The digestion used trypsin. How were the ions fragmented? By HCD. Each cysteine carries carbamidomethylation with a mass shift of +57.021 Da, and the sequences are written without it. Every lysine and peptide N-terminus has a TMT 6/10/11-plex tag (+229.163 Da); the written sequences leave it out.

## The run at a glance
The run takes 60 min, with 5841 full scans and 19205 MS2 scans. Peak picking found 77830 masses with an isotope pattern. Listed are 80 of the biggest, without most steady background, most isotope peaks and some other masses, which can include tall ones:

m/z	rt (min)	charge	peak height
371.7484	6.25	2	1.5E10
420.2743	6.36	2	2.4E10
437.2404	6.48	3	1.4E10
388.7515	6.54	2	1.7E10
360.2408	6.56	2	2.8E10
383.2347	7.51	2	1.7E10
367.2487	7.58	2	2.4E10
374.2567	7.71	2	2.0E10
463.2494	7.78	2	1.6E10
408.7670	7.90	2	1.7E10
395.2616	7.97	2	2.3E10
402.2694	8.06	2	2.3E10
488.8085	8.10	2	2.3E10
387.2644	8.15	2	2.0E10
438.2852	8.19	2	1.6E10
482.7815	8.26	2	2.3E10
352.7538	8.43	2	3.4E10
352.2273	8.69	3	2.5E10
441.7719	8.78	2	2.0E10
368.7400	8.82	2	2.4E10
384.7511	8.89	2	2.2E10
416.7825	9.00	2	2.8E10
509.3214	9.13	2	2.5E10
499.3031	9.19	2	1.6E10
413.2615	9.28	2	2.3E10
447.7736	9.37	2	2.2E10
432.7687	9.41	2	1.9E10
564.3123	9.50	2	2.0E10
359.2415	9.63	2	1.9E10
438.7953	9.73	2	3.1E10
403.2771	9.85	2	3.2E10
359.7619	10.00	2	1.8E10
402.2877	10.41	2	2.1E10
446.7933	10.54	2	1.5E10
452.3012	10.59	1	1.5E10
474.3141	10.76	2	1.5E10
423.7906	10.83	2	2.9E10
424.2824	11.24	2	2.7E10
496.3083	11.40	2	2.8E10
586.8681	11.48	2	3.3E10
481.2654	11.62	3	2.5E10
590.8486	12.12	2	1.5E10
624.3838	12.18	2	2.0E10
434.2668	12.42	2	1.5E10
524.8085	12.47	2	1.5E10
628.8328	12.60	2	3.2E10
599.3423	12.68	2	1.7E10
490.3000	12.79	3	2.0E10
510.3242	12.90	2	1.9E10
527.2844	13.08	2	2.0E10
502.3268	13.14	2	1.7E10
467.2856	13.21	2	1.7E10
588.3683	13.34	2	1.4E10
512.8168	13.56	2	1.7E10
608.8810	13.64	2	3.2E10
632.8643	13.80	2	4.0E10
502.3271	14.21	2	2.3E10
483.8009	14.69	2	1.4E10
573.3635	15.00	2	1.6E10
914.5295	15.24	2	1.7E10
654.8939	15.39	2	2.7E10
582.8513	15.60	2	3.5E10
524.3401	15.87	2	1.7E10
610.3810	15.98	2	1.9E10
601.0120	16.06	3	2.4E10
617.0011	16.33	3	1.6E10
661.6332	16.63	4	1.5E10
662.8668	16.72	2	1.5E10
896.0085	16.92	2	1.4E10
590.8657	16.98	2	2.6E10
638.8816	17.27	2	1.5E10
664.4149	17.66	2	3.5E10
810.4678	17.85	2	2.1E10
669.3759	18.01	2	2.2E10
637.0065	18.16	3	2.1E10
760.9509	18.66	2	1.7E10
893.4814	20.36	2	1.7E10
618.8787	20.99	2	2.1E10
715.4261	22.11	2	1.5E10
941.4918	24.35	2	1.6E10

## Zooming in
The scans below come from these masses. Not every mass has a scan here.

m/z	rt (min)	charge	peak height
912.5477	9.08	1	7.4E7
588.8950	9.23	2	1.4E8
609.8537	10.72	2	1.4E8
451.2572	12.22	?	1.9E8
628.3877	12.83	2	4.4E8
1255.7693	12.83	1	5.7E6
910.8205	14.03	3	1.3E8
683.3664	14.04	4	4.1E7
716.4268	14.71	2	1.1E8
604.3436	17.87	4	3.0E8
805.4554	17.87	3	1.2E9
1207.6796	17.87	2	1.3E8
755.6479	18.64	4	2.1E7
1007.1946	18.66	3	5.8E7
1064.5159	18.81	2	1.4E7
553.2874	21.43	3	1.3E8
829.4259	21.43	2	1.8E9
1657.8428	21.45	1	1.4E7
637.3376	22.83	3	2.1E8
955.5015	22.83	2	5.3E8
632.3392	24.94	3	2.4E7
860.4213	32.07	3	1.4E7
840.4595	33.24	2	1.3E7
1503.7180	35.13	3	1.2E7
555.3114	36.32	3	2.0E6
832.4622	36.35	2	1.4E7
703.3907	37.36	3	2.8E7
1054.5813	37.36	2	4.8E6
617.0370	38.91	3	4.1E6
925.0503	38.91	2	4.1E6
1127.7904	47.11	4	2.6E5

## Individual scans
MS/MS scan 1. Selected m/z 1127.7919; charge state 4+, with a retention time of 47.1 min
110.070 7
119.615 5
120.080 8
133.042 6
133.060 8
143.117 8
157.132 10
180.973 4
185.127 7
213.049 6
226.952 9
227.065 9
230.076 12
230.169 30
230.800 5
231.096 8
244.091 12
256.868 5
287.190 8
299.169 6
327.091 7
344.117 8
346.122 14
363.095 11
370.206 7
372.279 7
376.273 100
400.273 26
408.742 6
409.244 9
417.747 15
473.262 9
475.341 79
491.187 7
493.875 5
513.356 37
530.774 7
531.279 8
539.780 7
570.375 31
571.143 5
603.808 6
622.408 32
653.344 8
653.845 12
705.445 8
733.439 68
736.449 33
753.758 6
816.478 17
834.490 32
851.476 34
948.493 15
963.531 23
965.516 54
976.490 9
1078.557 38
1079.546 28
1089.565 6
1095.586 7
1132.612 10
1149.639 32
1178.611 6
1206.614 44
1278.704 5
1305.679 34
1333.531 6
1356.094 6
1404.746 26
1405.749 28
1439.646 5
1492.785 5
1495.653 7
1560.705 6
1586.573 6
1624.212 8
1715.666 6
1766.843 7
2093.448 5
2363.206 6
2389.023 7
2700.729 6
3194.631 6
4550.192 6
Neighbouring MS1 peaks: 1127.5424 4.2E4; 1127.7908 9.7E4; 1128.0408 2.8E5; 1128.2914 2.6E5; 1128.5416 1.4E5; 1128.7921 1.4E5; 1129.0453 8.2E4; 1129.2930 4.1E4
Peak identities: 376.273 [y1 +K], 475.341 [y2 +V], 622.408 [y3 +F], 736.449 [y4 +N], 851.476 [y5 +D], 965.516 [y6 +N], 1149.639 [y8 +AL], 287.190 [b1 +G], 400.273 [b2 +I], 513.356 [b3 +L], 570.375 [b4 +G], 733.439 [b5 +Y], 834.490 [b6 +T], 963.531 [b7 +E], 1078.557 [b8 +D], 1206.614 [b9 +Q], 1305.679 [b10 +V], 1404.746 [b11 +V], 1766.843 [b14 +SCD], 1495.653 [b25++], 948.493 [y6-NH3], 1132.612 [y8-NH3], 976.490 [y17-NH3++], 816.478 [b6-H2O], 1356.094 [b23-NH3++], 372.279 [a2], 705.445 [a5], 1178.611 [a9], 157.132 [int IA-CO], 185.127 [int IA], 230.076 [int ND], 231.096 [int TE], 244.091 [int DQ], 299.169 [int ALN], 344.117 [int NDN], 346.122 [int TED], 363.095 [int SCD], 491.187 [int NDNF], 110.070 [immonium H], 120.080 [immonium F], 133.042 [immonium C(cam)], 230.169 [tag ion], 1405.749 [b11 13C]
ID: GILGYTEDQVVSCDFNSNSHSSTFDAGAGIALNDNFVK, 0.99

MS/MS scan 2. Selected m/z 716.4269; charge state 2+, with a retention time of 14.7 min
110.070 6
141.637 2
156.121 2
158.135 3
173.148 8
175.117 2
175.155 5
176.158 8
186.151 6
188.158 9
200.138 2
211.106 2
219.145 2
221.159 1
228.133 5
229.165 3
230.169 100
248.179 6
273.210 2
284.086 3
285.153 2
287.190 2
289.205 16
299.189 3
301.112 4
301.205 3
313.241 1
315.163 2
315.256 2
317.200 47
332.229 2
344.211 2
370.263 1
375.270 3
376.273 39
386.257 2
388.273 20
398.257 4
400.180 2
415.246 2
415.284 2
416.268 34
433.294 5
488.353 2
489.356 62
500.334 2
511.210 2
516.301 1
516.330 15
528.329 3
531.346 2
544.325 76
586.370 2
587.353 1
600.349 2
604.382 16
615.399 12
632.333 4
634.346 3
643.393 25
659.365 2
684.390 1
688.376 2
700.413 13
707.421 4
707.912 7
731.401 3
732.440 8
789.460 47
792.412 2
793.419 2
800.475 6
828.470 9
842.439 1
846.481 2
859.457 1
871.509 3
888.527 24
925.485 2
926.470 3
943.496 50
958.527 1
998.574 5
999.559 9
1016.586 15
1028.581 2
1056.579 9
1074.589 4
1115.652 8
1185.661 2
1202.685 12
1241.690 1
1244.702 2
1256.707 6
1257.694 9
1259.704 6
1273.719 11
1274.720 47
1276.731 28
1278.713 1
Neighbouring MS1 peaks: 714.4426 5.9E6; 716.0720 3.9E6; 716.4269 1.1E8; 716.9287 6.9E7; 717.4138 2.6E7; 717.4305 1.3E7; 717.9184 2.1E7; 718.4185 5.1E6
Peak identities: 376.273 [y1 +K], 489.356 [y2 +L], 604.382 [y3 +D], 732.440 [y4 +Q], 789.460 [y5 +G], 888.527 [y6 +V], 1016.586 [y7 +Q], 1115.652 [y8 +V], 317.200 [b1 +S], 416.268 [b2 +V], 544.325 [b3 +Q], 643.393 [b4 +V], 700.413 [b5 +G], 828.470 [b6 +Q], 943.496 [b7 +D], 1056.579 [b8 +L], 586.370 [y3-H2O], 587.353 [y3-NH3], 871.509 [y6-NH3], 998.574 [y7-H2O], 999.559 [y7-NH3], 398.257 [b2-H2O], 925.485 [b7-H2O], 926.470 [b7-NH3], 289.205 [a1], 388.273 [a2], 516.330 [a3], 615.399 [a4], 800.475 [a6], 1028.581 [a8], 707.421 [p-H2O++], 707.912 [p-NH3++], 200.138 [int VQ-CO], 228.133 [int VQ], 285.153 [int QVG], 301.112 [int GQD], 400.180 [int VGQD], 230.169 [tag ion]
ID: SVQVGQDLK, 0.99

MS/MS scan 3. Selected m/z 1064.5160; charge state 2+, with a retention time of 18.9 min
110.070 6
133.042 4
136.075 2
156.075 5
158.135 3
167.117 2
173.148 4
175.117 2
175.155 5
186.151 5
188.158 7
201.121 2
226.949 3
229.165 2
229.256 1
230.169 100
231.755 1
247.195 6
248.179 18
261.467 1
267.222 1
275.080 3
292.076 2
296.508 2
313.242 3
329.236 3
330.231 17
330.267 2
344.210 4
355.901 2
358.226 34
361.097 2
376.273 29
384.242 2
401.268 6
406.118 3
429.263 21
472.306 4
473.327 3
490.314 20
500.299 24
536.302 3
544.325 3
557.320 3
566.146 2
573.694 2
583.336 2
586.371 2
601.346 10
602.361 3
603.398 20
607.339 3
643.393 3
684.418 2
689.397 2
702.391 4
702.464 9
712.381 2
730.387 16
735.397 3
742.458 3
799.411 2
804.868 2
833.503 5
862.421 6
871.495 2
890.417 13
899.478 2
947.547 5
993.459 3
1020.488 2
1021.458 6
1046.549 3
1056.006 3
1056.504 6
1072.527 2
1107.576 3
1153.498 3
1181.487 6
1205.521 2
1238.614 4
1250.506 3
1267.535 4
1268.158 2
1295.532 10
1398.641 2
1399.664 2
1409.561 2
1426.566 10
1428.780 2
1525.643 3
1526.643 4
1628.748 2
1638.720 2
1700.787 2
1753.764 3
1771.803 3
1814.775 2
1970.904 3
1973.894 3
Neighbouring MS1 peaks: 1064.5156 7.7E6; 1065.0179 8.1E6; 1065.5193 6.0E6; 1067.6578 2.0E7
Peak identities: 376.273 [y1 +K], 490.314 [y2 +N], 603.398 [y3 +L], 702.464 [y4 +V], 833.503 [y5 +M], 947.547 [y6 +N], 1107.576 [y7 +C], 1238.614 [y8 +M], 1398.641 [y9 +C], 1628.748 [y11 +TE], 358.226 [b1 +Q], 429.263 [b2 +A], 500.299 [b3 +A], 601.346 [b4 +T], 730.387 [b5 +E], 890.417 [b6 +C], 1021.458 [b7 +M], 1181.487 [b8 +C], 1295.532 [b9 +N], 1426.566 [b10 +M], 1525.643 [b11 +V], 1638.720 [b12 +L], 586.371 [y3-NH3], 583.336 [b4-H2O], 712.381 [b5-H2O], 330.231 [a1], 401.268 [a2], 472.306 [a3], 702.391 [a5], 862.421 [a6], 993.459 [a7], 1153.498 [a8], 1267.535 [a9], 1056.006 [p-NH3++], 275.080 [int CN], 292.076 [int CM], 406.118 [int MCN], 566.146 [int CMCN], 133.042 [immonium C(cam)], 230.169 [tag ion], 1056.504 [p-NH3++ 13C], 1526.643 [b11 13C]
ID: QAATECMCNMVLNK, 0.99

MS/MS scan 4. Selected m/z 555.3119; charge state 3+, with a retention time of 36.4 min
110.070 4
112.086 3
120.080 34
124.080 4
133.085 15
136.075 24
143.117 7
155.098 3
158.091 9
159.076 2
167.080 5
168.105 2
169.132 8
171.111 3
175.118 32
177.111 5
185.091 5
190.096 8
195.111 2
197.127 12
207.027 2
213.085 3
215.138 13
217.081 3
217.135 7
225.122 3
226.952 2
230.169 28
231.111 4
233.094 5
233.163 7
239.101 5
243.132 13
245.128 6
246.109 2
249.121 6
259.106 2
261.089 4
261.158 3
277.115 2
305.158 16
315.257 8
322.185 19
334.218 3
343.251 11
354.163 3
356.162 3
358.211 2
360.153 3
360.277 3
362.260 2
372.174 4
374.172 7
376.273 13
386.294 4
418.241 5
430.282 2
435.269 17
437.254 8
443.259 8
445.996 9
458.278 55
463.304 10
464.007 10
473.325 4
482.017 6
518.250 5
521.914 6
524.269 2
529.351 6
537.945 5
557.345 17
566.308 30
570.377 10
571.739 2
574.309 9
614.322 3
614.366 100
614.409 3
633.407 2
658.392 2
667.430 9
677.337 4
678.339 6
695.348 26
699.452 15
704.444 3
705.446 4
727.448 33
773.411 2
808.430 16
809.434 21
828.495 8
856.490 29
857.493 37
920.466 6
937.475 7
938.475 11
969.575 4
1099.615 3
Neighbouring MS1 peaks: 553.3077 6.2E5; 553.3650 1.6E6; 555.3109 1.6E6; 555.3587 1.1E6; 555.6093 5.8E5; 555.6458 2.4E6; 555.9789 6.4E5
Peak identities: 175.118 [y1 +R], 322.185 [y2 +F], 435.269 [y3 +L], 566.308 [y4 +M], 695.348 [y5 +E], 808.430 [y6 +L], 937.475 [y7 +E], 343.251 [b1 +L], 458.278 [b2 +D], 557.345 [b3 +V], 614.366 [b4 +G], 727.448 [b5 +L], 856.490 [b6 +E], 969.575 [b7 +L], 158.091 [y1-NH3], 305.158 [y2-NH3], 418.241 [y3-NH3], 677.337 [y5-H2O], 315.257 [a1], 430.282 [a2], 529.351 [a3], 699.452 [a5], 828.495 [a6], 143.117 [int GL-CO], 171.111 [int GL], 215.138 [int LE-CO], 217.135 [int ML-CO], 225.122 [int LE-H2O], 233.094 [int EM-CO], 233.163 [int LF-CO], 243.132 [int LE], 245.128 [int ML], 261.089 [int EM], 261.158 [int LF], 354.163 [int ELE-H2O], 356.162 [int LEM-H2O], 372.174 [int ELE], 374.172 [int LEM], 112.086 [immonium R-NH3], 120.080 [immonium F], 230.169 [tag ion]
ID: LDVGLELEMLFR, 0.99

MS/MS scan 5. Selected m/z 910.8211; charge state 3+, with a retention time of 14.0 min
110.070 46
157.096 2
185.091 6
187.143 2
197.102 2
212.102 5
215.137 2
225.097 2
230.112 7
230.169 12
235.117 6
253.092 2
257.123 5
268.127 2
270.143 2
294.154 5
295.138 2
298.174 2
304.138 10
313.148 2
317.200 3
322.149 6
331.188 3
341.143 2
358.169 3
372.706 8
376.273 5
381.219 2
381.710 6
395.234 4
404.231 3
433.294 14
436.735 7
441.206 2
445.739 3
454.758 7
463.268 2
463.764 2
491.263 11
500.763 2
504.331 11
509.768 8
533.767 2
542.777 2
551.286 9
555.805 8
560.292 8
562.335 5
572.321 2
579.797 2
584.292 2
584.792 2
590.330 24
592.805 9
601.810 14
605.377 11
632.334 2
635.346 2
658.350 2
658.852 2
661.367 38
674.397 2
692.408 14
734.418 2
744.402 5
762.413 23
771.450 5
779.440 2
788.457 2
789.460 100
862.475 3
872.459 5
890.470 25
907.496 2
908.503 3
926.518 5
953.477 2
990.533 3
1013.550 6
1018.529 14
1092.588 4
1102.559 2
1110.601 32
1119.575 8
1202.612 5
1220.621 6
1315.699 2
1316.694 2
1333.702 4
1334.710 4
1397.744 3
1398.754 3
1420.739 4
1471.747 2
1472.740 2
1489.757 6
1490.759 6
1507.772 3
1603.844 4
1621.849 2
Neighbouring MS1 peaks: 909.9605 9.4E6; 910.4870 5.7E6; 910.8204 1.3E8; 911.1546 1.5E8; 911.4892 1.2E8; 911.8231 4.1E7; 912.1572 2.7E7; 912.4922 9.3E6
Peak identities: 376.273 [y1 +K], 433.294 [y2 +G], 504.331 [y3 +A], 605.377 [y4 +T], 692.408 [y5 +S], 789.460 [y6 +P], 395.234 [y6++], 926.518 [y7 +H], 463.764 [y7++], 1013.550 [y8 +S], 1110.601 [y9 +P], 555.805 [y9++], 1397.744 [y12 +SSI], 317.200 [b1 +S], 404.231 [b2 +S], 491.263 [b3 +S], 590.330 [b4 +V], 661.367 [b5 +A], 762.413 [b6 +T], 890.470 [b7 +Q], 1018.529 [b8 +Q], 1119.575 [b9 +T], 1220.621 [b10 +T], 1333.702 [b11 +L], 1420.739 [b12 +S], 1507.772 [b13 +S], 674.397 [y5-H2O], 771.450 [y6-H2O], 908.503 [y7-H2O], 454.758 [y7-H2O++], 1092.588 [y9-H2O], 572.321 [b4-H2O], 744.402 [b6-H2O], 872.459 [b7-H2O], 1102.559 [b9-NH3], 1202.612 [b10-H2O], 1315.699 [b11-H2O], 1489.757 [b13-H2O], 463.268 [a3], 562.335 [a4], 734.418 [a6], 862.475 [a7], 990.533 [a8], 157.096 [int PS-CO], 185.091 [int PS], 187.143 [int TL-CO], 197.102 [int SH-CO], 212.102 [int TQ-H2O], 215.137 [int TL], 225.097 [int SH], 230.112 [int TQ], 235.117 [int HP], 257.123 [int QQ], 298.174 [int SIP], 304.138 [int PSH-H2O], 322.149 [int PSH], 358.169 [int TQQ], 110.070 [immonium H], 230.169 [tag ion], 1316.694 [b11-H2O 13C], 1334.710 [b11 13C], 1398.754 [y12 13C], 1490.759 [b13-H2O 13C]
ID: SSSVATQQTTLSSIPSHPSTAGK, 0.99

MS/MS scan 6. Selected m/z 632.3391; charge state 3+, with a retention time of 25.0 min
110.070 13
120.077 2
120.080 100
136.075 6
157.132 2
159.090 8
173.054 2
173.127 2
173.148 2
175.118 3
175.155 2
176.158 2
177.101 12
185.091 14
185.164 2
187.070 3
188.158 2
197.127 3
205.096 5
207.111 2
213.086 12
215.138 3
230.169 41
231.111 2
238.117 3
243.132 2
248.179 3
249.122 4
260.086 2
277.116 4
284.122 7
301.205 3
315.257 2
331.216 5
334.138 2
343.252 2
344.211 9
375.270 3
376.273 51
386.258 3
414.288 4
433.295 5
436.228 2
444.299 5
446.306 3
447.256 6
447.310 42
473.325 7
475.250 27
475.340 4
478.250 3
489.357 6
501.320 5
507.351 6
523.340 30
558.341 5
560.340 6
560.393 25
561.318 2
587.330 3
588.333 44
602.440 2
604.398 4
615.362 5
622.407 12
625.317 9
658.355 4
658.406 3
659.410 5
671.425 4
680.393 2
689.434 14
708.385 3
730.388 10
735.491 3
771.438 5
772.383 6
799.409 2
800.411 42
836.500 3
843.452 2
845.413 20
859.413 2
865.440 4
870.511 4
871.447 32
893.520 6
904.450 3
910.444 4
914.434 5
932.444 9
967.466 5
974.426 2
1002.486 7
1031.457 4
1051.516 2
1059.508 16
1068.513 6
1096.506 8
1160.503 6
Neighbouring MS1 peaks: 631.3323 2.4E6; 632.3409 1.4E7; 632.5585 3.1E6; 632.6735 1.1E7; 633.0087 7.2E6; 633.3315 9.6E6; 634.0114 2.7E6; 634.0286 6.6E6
Peak identities: 376.273 [y1 +K], 447.310 [y2 +A], 560.393 [y3 +L], 689.434 [y4 +E], 836.500 [y5 +F], 893.520 [y6 +G], 344.211 [b1 +N], 475.250 [b2 +M], 588.333 [b3 +L], 800.411 [b5 +PD], 871.447 [b6 +A], 1002.486 [b7 +M], 1059.508 [b8 +G], 671.425 [y4-H2O], 447.256 [a2], 560.340 [a3], 843.452 [a6], 177.101 [int GF-CO], 185.091 [int PD-CO], 187.070 [int DA], 205.096 [int GF], 213.086 [int PD], 215.138 [int EL-CO], 243.132 [int EL], 249.122 [int FE-CO], 277.116 [int FE], 284.122 [int PDA], 334.138 [int GFE], 120.080 [immonium F], 230.169 [tag ion]
ID: NMLPDAMGFELAK, 0.99

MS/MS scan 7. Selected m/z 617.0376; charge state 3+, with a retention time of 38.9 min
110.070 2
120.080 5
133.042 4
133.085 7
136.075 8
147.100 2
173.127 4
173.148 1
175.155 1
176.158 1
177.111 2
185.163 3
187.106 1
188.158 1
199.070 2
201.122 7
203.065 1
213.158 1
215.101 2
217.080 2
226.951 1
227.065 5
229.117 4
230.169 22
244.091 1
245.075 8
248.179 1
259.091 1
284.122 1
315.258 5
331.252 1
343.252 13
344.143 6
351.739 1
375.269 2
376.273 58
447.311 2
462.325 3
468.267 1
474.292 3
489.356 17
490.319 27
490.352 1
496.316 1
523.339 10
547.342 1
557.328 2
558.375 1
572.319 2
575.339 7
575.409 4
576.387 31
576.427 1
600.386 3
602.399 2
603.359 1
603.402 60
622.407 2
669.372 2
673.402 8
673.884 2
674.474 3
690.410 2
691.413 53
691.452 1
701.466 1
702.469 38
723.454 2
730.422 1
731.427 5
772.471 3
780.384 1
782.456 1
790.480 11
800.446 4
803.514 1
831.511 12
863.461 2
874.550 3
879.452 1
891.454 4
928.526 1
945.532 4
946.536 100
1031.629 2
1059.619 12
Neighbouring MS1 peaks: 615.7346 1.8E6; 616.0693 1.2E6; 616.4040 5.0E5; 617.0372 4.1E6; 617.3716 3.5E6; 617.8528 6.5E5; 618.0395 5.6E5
Peak identities: 376.273 [y1 +K], 489.356 [y2 +L], 576.387 [y3 +S], 691.413 [y4 +D], 790.480 [y5 +V], 343.252 [b1 +L], 490.319 [b2 +F], 603.402 [b3 +L], 702.469 [b4 +V], 831.511 [b5 +E], 946.536 [b6 +D], 1059.619 [b7 +L], 558.375 [y3-H2O], 673.402 [y4-H2O], 772.471 [y5-H2O], 928.526 [b6-H2O], 315.258 [a1], 462.325 [a2], 575.409 [a3], 674.474 [a4], 803.514 [a5], 1031.629 [a7], 173.127 [int SL-CO], 185.163 [int LV-CO], 187.106 [int VD-CO], 201.122 [int SL], 203.065 [int DS], 213.158 [int LV], 215.101 [int VD], 217.080 [int ED-CO], 227.065 [int ED-H2O], 229.117 [int VE], 245.075 [int ED], 344.143 [int VED], 120.080 [immonium F], 230.169 [tag ion]
ID: LFLVEDLVDSLK, 0.99

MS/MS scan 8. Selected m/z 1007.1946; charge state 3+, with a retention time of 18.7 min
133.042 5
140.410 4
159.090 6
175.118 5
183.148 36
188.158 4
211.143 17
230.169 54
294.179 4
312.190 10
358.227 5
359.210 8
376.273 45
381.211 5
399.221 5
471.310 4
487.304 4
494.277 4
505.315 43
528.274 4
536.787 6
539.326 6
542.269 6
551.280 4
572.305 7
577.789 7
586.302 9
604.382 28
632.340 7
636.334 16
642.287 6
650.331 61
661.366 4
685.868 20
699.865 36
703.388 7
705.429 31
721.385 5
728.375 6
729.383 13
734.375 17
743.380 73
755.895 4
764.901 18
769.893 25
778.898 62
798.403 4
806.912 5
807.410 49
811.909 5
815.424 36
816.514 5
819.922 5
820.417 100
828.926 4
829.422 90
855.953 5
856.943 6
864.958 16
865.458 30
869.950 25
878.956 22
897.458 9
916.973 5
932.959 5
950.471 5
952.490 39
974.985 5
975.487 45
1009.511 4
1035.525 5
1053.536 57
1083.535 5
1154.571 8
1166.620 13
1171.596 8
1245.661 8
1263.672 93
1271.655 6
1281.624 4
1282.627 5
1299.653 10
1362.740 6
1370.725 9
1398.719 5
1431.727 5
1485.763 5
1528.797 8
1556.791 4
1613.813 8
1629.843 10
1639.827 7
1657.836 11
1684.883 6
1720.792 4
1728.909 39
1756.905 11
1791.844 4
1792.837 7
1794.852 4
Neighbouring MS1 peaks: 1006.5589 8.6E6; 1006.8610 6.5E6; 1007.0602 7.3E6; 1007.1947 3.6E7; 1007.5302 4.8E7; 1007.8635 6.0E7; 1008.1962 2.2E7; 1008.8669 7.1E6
Peak identities: 376.273 [y1 +K], 505.315 [y2 +E], 604.382 [y3 +V], 705.429 [y4 +T], 865.458 [y5 +C], 952.490 [y6 +S], 1053.536 [y7 +T], 1166.620 [y8 +I], 1263.672 [y9 +P], 632.340 [y9++], 1362.740 [y10 +V], 359.210 [b1 +E], 703.388 [b4 +TSR], 1171.596 [b8], 586.302 [b8++], 1299.653 [b9 +Q], 650.331 [b9++], 1398.719 [b10 +V], 699.865 [b10++], 1485.763 [b11 +S], 743.380 [b11++], 1556.791 [b12 +A], 778.898 [b12++], 1657.836 [b13 +T], 829.422 [b13++], 1756.905 [b14 +V], 878.956 [b14++], 487.304 [y2-H2O], 294.179 [y3-NH3++], 1035.525 [y7-H2O], 1245.661 [y9-H2O], 1271.655 [y21-H2O++], 897.458 [b6-NH3], 1083.535 [b7-NH3], 542.269 [b7-NH3++], 1154.571 [b8-NH3], 577.789 [b8-NH3++], 1282.627 [b9-NH3], 734.375 [b11-H2O++], 769.893 [b12-H2O++], 1639.827 [b13-H2O], 820.417 [b13-H2O++], 869.950 [b14-H2O++], 1370.725 [a10], 1528.797 [a12], 1629.843 [a13], 1728.909 [a14], 183.148 [int PI-CO], 211.143 [int PI], 312.190 [int PIT], 399.221 [int PITS], 133.042 [immonium C(cam)], 159.090 [immonium W], 230.169 [tag ion]
ID: ETSRPNWAQVSATVPITSCTVEK, 0.99

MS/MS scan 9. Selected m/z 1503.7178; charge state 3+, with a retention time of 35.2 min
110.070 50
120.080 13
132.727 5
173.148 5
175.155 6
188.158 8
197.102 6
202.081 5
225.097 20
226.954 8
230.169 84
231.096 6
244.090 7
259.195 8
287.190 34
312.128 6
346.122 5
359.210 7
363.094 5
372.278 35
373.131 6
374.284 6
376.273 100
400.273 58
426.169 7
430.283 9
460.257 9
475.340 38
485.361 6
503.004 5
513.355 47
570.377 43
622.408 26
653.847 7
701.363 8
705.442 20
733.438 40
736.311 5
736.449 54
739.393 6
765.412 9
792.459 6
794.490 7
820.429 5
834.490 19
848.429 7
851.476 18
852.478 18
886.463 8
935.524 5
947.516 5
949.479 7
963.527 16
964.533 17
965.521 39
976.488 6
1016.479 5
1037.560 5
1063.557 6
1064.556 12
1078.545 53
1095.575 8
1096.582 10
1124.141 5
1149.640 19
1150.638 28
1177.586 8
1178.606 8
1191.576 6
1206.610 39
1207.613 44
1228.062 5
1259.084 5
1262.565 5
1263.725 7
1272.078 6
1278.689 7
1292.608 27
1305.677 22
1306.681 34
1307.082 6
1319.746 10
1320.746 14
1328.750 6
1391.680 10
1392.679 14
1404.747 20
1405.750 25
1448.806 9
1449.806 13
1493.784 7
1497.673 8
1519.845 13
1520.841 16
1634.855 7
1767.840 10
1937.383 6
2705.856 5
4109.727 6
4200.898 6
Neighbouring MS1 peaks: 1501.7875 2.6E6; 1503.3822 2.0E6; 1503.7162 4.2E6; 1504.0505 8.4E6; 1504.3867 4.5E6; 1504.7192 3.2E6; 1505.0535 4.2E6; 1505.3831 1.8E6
Peak identities: 376.273 [y1 +K], 475.340 [y2 +V], 622.408 [y3 +F], 736.449 [y4 +N], 851.476 [y5 +D], 965.521 [y6 +N], 1149.640 [y8 +AL], 1319.746 [y10 +GI], 287.190 [b1 +G], 400.273 [b2 +I], 513.355 [b3 +L], 570.377 [b4 +G], 733.438 [b5 +Y], 834.490 [b6 +T], 963.527 [b7 +E], 1078.545 [b8 +D], 1206.610 [b9 +Q], 1305.677 [b10 +V], 1404.747 [b11 +V], 947.516 [y6-H2O], 976.488 [y17-NH3++], 259.195 [a1], 372.278 [a2], 485.361 [a3], 705.442 [a5], 197.102 [int SH-CO], 202.081 [int NS], 225.097 [int SH], 231.096 [int TE], 244.090 [int DQ], 312.128 [int SHS], 346.122 [int TED], 363.094 [int SCD], 373.131 [int EDQ], 426.169 [int SNSH], 110.070 [immonium H], 120.080 [immonium F], 230.169 [tag ion], 852.478 [y5 13C], 964.533 [b7 13C], 1150.638 [y8 13C], 1207.613 [b9 13C], 1306.681 [b10 13C], 1320.746 [y10 13C], 1405.750 [b11 13C]
ID: GILGYTEDQVVSCDFNSNSHSSTFDAGAGIALNDNFVK via the M+1 peak, 0.30 or GILGYTEDQVVSCDFNSNSHSSTFDAGAGIALN[Deamidated]DNFVK, 0.10 or another sequence or form, 0.60

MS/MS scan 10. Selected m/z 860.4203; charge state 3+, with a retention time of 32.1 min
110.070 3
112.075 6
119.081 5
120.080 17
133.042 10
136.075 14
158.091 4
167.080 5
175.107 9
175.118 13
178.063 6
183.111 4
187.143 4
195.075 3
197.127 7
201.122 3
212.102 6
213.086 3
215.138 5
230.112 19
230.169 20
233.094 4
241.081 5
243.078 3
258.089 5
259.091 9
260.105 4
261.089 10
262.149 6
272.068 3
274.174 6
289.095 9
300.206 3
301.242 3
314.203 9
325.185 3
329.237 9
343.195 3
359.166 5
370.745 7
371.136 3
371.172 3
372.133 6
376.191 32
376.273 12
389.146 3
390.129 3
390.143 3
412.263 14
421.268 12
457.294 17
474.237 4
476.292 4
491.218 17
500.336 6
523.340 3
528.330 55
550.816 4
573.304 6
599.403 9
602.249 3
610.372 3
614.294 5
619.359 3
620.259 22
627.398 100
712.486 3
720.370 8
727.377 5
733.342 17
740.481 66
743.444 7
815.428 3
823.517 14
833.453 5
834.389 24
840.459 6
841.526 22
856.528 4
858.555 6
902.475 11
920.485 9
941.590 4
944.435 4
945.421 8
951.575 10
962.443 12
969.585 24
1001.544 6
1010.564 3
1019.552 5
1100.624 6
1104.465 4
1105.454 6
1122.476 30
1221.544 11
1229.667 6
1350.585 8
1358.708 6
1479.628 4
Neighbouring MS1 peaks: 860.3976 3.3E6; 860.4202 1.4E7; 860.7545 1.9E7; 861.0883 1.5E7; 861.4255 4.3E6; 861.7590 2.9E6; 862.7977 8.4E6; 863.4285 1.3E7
Peak identities: 175.118 [y1 +R], 262.149 [y2 +S], 376.191 [y3 +N], 491.218 [y4 +D], 620.259 [y5 +E], 733.342 [y6 +I], 834.389 [y7 +T], 962.443 [y8 +Q], 1122.476 [y9 +C], 1221.544 [y10 +V], 1350.585 [y11 +E], 1479.628 [y12 +E], 329.237 [b1 +V], 457.294 [b2 +Q], 528.330 [b3 +A], 627.398 [b4 +V], 740.481 [b5 +I], 841.526 [b6 +T], 969.585 [b7 +Q], 1100.624 [b8 +M], 1229.667 [b9 +E], 1358.708 [b10 +E], 158.091 [y1-NH3], 359.166 [y3-NH3], 602.249 [y5-H2O], 944.435 [y8-H2O], 945.421 [y8-NH3], 1104.465 [y9-H2O], 1105.454 [y9-NH3], 610.372 [b4-NH3], 823.517 [b6-H2O], 951.575 [b7-H2O], 301.242 [a1], 500.336 [a3], 599.403 [a4], 712.486 [a5], 941.590 [a7], 187.143 [int IT-CO], 197.127 [int IT-H2O], 212.102 [int TQ-H2O], 215.138 [int IT], 230.112 [int TQ], 233.094 [int ME-CO], 241.081 [int EE-H2O], 243.078 [int ME-H2O], 259.091 [int EE], 260.105 [int QM], 261.089 [int ME], 289.095 [int CQ], 314.203 [int VIT], 325.185 [int ITQ-H2O], 343.195 [int ITQ], 371.136 [int QME-H2O], 372.133 [int CQT-H2O], 389.146 [int QME], 390.129 [int MEE], 390.143 [int CQT], 474.237 [int ITQM], 133.042 [immonium C(cam)], 230.169 [tag ion]
ID: VQAVITQMEEVCQTIEDNSR, 0.99

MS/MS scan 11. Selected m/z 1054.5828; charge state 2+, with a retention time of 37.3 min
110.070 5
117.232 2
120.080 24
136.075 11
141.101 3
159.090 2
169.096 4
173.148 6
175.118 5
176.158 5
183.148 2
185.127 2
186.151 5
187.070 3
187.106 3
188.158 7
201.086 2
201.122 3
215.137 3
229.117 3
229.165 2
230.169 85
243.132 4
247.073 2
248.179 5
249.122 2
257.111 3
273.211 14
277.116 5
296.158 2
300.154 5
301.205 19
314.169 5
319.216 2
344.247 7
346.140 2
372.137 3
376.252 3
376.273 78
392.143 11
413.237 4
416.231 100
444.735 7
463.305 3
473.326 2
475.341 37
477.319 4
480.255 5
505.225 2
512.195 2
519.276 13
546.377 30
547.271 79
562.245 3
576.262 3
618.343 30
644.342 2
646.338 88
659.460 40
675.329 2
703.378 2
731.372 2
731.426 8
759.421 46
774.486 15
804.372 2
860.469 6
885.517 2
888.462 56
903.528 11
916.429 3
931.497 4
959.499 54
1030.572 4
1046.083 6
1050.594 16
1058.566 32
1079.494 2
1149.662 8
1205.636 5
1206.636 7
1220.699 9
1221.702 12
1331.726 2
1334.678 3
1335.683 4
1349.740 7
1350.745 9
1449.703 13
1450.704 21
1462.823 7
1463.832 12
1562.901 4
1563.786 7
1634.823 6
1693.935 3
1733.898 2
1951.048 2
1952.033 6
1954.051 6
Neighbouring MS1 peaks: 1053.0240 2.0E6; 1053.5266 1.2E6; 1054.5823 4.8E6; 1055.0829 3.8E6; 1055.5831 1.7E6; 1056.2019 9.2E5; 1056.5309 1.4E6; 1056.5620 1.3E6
Peak identities: 376.273 [y1 +K], 475.341 [y2 +V], 546.377 [y3 +A], 659.460 [y4 +L], 774.486 [y5 +D], 903.528 [y6 +E], 1050.594 [y7 +F], 1149.662 [y8 +V], 1220.699 [y9 +A], 1349.740 [y10 +E], 1462.823 [y11 +I], 301.205 [b1 +A], 416.231 [b2 +D], 547.271 [b3 +M], 646.338 [b4 +V], 759.421 [b5 +I], 888.462 [b6 +E], 959.499 [b7 +A], 1058.566 [b8 +V], 1205.636 [b9 +F], 1334.678 [b10 +E], 1449.703 [b11 +D], 885.517 [y6-H2O], 1331.726 [y10-H2O], 273.211 [a1], 519.276 [a3], 618.343 [a4], 731.426 [a5], 860.469 [a6], 1030.572 [a8], 185.127 [int LA], 201.086 [int EA], 201.122 [int DL-CO], 215.137 [int IE-CO], 229.117 [int DL], 243.132 [int IE], 247.073 [int DM], 249.122 [int FE-CO], 277.116 [int FE], 296.158 [int IEA-H2O], 300.154 [int EAV], 314.169 [int IEA], 346.140 [int DMV], 392.143 [int FED], 413.237 [int VIEA], 505.225 [int FEDL], 120.080 [immonium F], 230.169 [tag ion], 1221.702 [y9 13C], 1335.683 [b10 13C], 1350.745 [y10 13C], 1450.704 [b11 13C], 1463.832 [y11 13C]
ID: ADMVIEAVFEDLAVK, 0.99

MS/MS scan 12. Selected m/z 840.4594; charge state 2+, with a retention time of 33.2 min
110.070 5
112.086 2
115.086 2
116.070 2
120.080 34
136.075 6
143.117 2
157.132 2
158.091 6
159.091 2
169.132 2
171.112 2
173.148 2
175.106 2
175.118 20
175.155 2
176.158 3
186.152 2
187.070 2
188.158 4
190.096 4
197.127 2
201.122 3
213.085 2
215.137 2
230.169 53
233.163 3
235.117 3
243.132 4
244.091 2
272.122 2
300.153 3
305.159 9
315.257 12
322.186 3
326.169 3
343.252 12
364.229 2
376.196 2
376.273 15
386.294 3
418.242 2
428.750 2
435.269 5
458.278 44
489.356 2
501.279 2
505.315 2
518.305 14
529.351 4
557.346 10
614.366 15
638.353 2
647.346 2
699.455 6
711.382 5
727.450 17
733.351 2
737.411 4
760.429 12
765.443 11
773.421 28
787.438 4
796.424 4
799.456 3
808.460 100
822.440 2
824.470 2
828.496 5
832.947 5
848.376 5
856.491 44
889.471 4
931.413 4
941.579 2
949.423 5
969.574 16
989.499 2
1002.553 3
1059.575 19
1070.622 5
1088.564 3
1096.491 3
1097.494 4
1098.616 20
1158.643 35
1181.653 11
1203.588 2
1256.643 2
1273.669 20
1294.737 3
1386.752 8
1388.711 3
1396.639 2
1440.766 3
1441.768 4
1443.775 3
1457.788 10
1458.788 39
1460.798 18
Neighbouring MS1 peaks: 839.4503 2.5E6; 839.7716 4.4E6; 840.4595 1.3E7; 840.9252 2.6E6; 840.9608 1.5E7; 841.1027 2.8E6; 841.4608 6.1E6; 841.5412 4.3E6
Against scan 4, the neutral mass is about 15.99 Da heavier. Shared peaks include that scan's b3, b4, b5, b6, b7, y1, y2 and y3.
Peak identities: 175.118 [y1 +R], 322.186 [y2 +F], 435.269 [y3 +L], 343.252 [b1 +L], 458.278 [b2 +D], 557.346 [b3 +V], 614.366 [b4 +G], 727.450 [b5 +L], 856.491 [b6 +E], 969.574 [b7 +L], 1098.616 [b8 +E], 158.091 [y1-NH3], 305.159 [y2-NH3], 418.242 [y3-NH3], 518.305 [y4-CH4SO], 647.346 [y5-CH4SO], 760.429 [y6-CH4SO], 889.471 [y7-CH4SO], 1002.553 [y8-CH4SO], 1059.575 [y9-CH4SO], 1158.643 [y10-CH4SO], 1273.669 [y11-CH4SO], 1181.653 [b9-CH4SO], 1294.737 [b10-CH4SO], 315.257 [a1], 529.351 [a3], 699.455 [a5], 828.496 [a6], 941.579 [a7], 1070.622 [a8], 808.460 [p-CH4SO++], 272.122 [int DVG], 300.153 [int GLE], 112.086 [immonium R-NH3], 120.080 [immonium F], 230.169 [tag ion]
ID: LDVGLELEM[Oxidation]LFR, 0.99

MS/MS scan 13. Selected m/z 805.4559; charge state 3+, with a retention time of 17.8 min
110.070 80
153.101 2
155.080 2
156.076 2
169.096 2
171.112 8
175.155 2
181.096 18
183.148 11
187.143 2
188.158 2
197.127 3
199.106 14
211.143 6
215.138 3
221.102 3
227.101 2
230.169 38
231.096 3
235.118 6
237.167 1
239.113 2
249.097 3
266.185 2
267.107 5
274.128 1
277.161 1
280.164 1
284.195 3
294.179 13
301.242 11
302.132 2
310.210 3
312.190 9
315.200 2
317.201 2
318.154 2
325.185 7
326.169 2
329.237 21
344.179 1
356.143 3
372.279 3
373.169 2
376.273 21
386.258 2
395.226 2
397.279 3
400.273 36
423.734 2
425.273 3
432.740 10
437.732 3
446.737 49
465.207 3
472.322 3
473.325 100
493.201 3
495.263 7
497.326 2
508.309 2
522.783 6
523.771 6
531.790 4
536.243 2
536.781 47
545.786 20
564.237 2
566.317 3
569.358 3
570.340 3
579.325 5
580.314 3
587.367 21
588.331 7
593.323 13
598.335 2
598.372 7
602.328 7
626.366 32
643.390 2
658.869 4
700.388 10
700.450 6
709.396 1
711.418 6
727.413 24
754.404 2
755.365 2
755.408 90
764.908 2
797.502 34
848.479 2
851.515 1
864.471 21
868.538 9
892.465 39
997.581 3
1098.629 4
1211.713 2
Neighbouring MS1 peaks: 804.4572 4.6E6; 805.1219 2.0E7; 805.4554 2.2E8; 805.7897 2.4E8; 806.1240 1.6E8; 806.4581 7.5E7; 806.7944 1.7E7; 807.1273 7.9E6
Peak identities: 376.273 [y1 +K], 473.325 [y2 +P], 237.167 [y2++], 587.367 [y3 +N], 700.450 [y4 +L], 797.502 [y5 +P], 868.538 [y6 +A], 997.581 [y7 +E], 1098.629 [y8 +T], 1211.713 [y9 +L], 329.237 [b1 +V], 400.273 [b2 +A], 497.326 [b3 +P], 626.366 [b4 +E], 755.408 [b5 +E], 892.465 [b6 +H], 446.737 [b6++], 495.263 [b7++ +P], 545.786 [b8++ +T], 602.328 [b9++ +L], 658.869 [b10++ +L], 709.396 [b11++ +T], 569.358 [y3-H2O], 570.340 [y3-NH3], 851.515 [y6-NH3], 437.732 [b6-H2O++], 536.781 [b8-H2O++], 593.323 [b9-H2O++], 700.388 [b11-H2O++], 764.908 [b12-H2O++], 301.242 [a1], 372.279 [a2], 598.372 [a4], 727.413 [a5], 864.471 [a6], 169.096 [int AP], 171.112 [int PT-CO], 181.096 [int PT-H2O], 183.148 [int PL-CO], 187.143 [int TL-CO], 197.127 [int TL-H2O], 199.106 [int PT], 211.143 [int PL], 215.138 [int TL], 227.101 [int PE], 231.096 [int TE], 235.118 [int HP], 239.113 [int EH-CO], 249.097 [int EH-H2O], 267.107 [int EH], 294.179 [int PTL-H2O], 302.132 [int TEA], 312.190 [int PTL], 325.185 [int PLN], 326.169 [int LTE-H2O], 344.179 [int LTE], 356.143 [int PEE], 425.273 [int PTLL], 465.207 [int EHPT], 493.201 [int PEEH], 110.070 [immonium H], 230.169 [tag ion]
ID: VAPEEHPTLLTEAPLNPK, 0.99

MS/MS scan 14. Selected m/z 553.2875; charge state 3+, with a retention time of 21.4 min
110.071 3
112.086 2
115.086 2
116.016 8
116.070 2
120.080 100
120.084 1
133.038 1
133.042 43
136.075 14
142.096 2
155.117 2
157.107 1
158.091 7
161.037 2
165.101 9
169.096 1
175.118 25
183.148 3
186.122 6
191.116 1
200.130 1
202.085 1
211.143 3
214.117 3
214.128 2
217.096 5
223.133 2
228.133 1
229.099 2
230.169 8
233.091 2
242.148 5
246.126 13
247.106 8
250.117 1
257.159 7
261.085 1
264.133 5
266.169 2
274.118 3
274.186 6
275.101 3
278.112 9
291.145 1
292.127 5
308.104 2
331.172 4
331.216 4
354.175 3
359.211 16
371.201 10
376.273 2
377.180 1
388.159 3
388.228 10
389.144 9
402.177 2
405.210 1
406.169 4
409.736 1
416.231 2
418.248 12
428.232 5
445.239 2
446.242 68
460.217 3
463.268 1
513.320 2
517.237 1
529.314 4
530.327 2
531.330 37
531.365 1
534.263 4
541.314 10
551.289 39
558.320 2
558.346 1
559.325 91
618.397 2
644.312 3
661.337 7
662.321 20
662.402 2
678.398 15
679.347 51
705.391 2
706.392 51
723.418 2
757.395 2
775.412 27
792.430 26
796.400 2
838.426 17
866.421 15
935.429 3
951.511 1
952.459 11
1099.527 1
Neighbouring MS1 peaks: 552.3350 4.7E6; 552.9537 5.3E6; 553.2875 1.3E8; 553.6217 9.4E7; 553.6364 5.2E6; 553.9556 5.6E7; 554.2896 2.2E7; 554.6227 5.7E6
Peak identities: 175.118 [y1 +R], 274.186 [y2 +V], 388.228 [y3 +N], 551.289 [y4 +Y], 679.347 [y5 +Q], 792.430 [y6 +I], 952.459 [y7 +C], 1099.527 [y8 +F], 359.211 [b1 +E], 446.242 [b2 +S], 559.325 [b3 +I], 706.392 [b4 +F], 866.421 [b5 +C], 157.107 [y1-H2O], 158.091 [y1-NH3], 257.159 [y2-NH3], 371.201 [y3-NH3], 534.263 [y4-NH3], 662.321 [y5-NH3], 935.429 [y7-NH3], 428.232 [b2-H2O], 541.314 [b3-H2O], 331.216 [a1], 418.248 [a2], 531.330 [a3], 678.398 [a4], 838.426 [a5], 186.122 [int NV-CO], 214.117 [int NV], 242.148 [int IQ], 246.126 [int CI-CO], 250.117 [int YN-CO], 264.133 [int QY-CO], 274.118 [int CI], 278.112 [int YN], 292.127 [int QY], 308.104 [int FC], 377.180 [int YNV], 402.177 [int CIQ], 405.210 [int IQY], 406.169 [int QYN], 112.086 [immonium R-NH3], 120.080 [immonium F], 133.042 [immonium C(cam)], 136.075 [immonium Y], 230.169 [tag ion]
ID: ESIFCIQYNVR, 0.99

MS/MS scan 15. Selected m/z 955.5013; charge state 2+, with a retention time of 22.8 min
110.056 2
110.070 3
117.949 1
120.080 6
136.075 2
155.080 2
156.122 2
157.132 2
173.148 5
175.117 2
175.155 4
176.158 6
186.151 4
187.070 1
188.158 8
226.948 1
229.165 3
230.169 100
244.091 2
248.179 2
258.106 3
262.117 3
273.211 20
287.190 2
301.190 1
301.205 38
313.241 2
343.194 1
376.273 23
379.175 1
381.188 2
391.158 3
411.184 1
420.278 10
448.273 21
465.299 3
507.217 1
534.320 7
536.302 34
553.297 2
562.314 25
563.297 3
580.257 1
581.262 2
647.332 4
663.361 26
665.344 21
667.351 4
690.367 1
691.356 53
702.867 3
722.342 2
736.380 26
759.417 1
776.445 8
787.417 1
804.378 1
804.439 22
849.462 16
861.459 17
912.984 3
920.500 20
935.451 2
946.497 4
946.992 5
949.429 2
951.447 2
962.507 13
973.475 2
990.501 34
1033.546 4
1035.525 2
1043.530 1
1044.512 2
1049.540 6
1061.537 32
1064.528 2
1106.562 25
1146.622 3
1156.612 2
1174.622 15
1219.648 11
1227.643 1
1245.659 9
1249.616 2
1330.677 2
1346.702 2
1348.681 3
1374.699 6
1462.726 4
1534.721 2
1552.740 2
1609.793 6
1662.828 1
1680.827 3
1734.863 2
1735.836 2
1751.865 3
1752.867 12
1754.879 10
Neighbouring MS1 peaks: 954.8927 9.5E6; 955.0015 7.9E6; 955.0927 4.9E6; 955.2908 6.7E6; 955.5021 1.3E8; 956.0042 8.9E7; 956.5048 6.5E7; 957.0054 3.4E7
Peak identities: 376.273 [y1 +K], 536.302 [y2 +C], 665.344 [y3 +E], 736.380 [y4 +A], 849.462 [y5 +L], 920.500 [y6 +A], 1049.540 [y7 +E], 1106.562 [y8 +G], 1219.648 [y9 +L], 1348.681 [y10 +E], 1462.726 [y11 +N], 1609.793 [y12 +F], 301.205 [b1 +A], 448.273 [b2 +F], 562.314 [b3 +N], 691.356 [b4 +E], 804.439 [b5 +L], 861.459 [b6 +G], 990.501 [b7 +E], 1061.537 [b8 +A], 1174.622 [b9 +L], 1245.659 [b10 +A], 1374.699 [b11 +E], 1534.721 [b12 +C], 647.332 [y3-H2O], 1330.677 [y10-H2O], 787.417 [b5-NH3], 973.475 [b7-NH3], 1043.530 [b8-H2O], 1044.512 [b8-NH3], 1156.612 [b9-H2O], 1227.643 [b10-H2O], 273.211 [a1], 420.278 [a2], 534.320 [a3], 663.361 [a4], 776.445 [a5], 962.507 [a7], 1033.546 [a8], 1146.622 [a9], 1346.702 [a11], 946.497 [p-H2O++], 946.992 [p-NH3++], 187.070 [int GE], 244.091 [int NE], 258.106 [int GEA], 262.117 [int FN], 391.158 [int FNE], 120.080 [immonium F], 230.169 [tag ion]
ID: AFNELGEALAECK, 0.99

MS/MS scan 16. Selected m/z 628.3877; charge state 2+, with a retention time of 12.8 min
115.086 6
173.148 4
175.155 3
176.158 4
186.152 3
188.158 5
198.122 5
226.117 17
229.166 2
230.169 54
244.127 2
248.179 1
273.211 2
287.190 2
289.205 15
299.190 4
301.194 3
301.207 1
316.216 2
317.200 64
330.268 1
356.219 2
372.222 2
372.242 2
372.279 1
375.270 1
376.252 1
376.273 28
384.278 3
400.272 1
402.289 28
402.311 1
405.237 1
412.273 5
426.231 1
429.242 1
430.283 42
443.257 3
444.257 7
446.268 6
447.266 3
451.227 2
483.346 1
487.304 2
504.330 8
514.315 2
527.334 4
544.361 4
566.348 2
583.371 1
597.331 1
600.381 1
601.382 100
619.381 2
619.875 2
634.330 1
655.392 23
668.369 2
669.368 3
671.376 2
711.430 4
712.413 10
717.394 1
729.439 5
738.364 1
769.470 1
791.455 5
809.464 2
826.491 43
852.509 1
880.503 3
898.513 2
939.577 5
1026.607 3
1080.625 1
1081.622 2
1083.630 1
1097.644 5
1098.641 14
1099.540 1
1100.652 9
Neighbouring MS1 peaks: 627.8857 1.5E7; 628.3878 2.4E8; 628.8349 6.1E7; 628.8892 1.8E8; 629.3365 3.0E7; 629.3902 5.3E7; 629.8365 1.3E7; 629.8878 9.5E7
Peak identities: 376.273 [y1 +K], 504.330 [y2 +Q], 601.382 [y3 +P], 729.439 [y4 +Q], 826.491 [y5 +P], 939.577 [y6 +L], 317.200 [b1 +S], 430.283 [b2 +L], 527.334 [b3 +P], 655.392 [b4 +Q], 880.503 [b6 +PQ], 487.304 [y2-NH3], 583.371 [y3-H2O], 711.430 [y4-H2O], 712.413 [y4-NH3], 809.464 [y5-NH3], 405.237 [y5-NH3++], 412.273 [b2-H2O], 289.205 [a1], 402.289 [a2], 852.509 [a6], 619.381 [p-H2O++], 619.875 [p-NH3++], 198.122 [int PQ-CO], 226.117 [int PQ], 451.227 [int PQPQ], 230.169 [tag ion]
ID: SLPQPQK, 0.99

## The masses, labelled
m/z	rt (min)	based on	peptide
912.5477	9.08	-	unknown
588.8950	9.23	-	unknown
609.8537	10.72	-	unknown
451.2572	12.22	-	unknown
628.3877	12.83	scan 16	SLPQPQK
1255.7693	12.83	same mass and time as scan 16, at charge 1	SLPQPQK
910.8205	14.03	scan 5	SSSVATQQTTLSSIPSHPSTAGK
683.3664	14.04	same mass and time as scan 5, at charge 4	SSSVATQQTTLSSIPSHPSTAGK
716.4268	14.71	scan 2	SVQVGQDLK
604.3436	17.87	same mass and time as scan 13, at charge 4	VAPEEHPTLLTEAPLNPK
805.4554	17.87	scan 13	VAPEEHPTLLTEAPLNPK
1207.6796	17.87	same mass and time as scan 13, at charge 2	VAPEEHPTLLTEAPLNPK
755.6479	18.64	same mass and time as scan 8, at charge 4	ETSRPNWAQVSATVPITSCTVEK
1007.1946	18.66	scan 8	ETSRPNWAQVSATVPITSCTVEK
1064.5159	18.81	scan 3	QAATECMCNMVLNK
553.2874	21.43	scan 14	ESIFCIQYNVR
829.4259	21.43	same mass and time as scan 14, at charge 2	ESIFCIQYNVR
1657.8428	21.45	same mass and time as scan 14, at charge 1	ESIFCIQYNVR
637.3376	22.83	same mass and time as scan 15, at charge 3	AFNELGEALAECK
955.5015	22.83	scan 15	AFNELGEALAECK
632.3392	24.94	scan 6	NMLPDAMGFELAK
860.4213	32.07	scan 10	VQAVITQMEEVCQTIEDNSR
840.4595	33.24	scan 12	LDVGLELEM[Oxidation]LFR
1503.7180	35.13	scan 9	GILGYTEDQVVSCDFNSNSHSSTFDAGAGIALNDNFVK via the M+1 peak (only a guess)
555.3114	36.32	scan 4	LDVGLELEMLFR
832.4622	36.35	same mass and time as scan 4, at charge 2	LDVGLELEMLFR
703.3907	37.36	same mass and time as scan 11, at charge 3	ADMVIEAVFEDLAVK
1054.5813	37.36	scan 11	ADMVIEAVFEDLAVK
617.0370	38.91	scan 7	LFLVEDLVDSLK
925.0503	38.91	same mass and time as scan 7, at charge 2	LFLVEDLVDSLK
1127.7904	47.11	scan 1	GILGYTEDQVVSCDFNSNSHSSTFDAGAGIALNDNFVK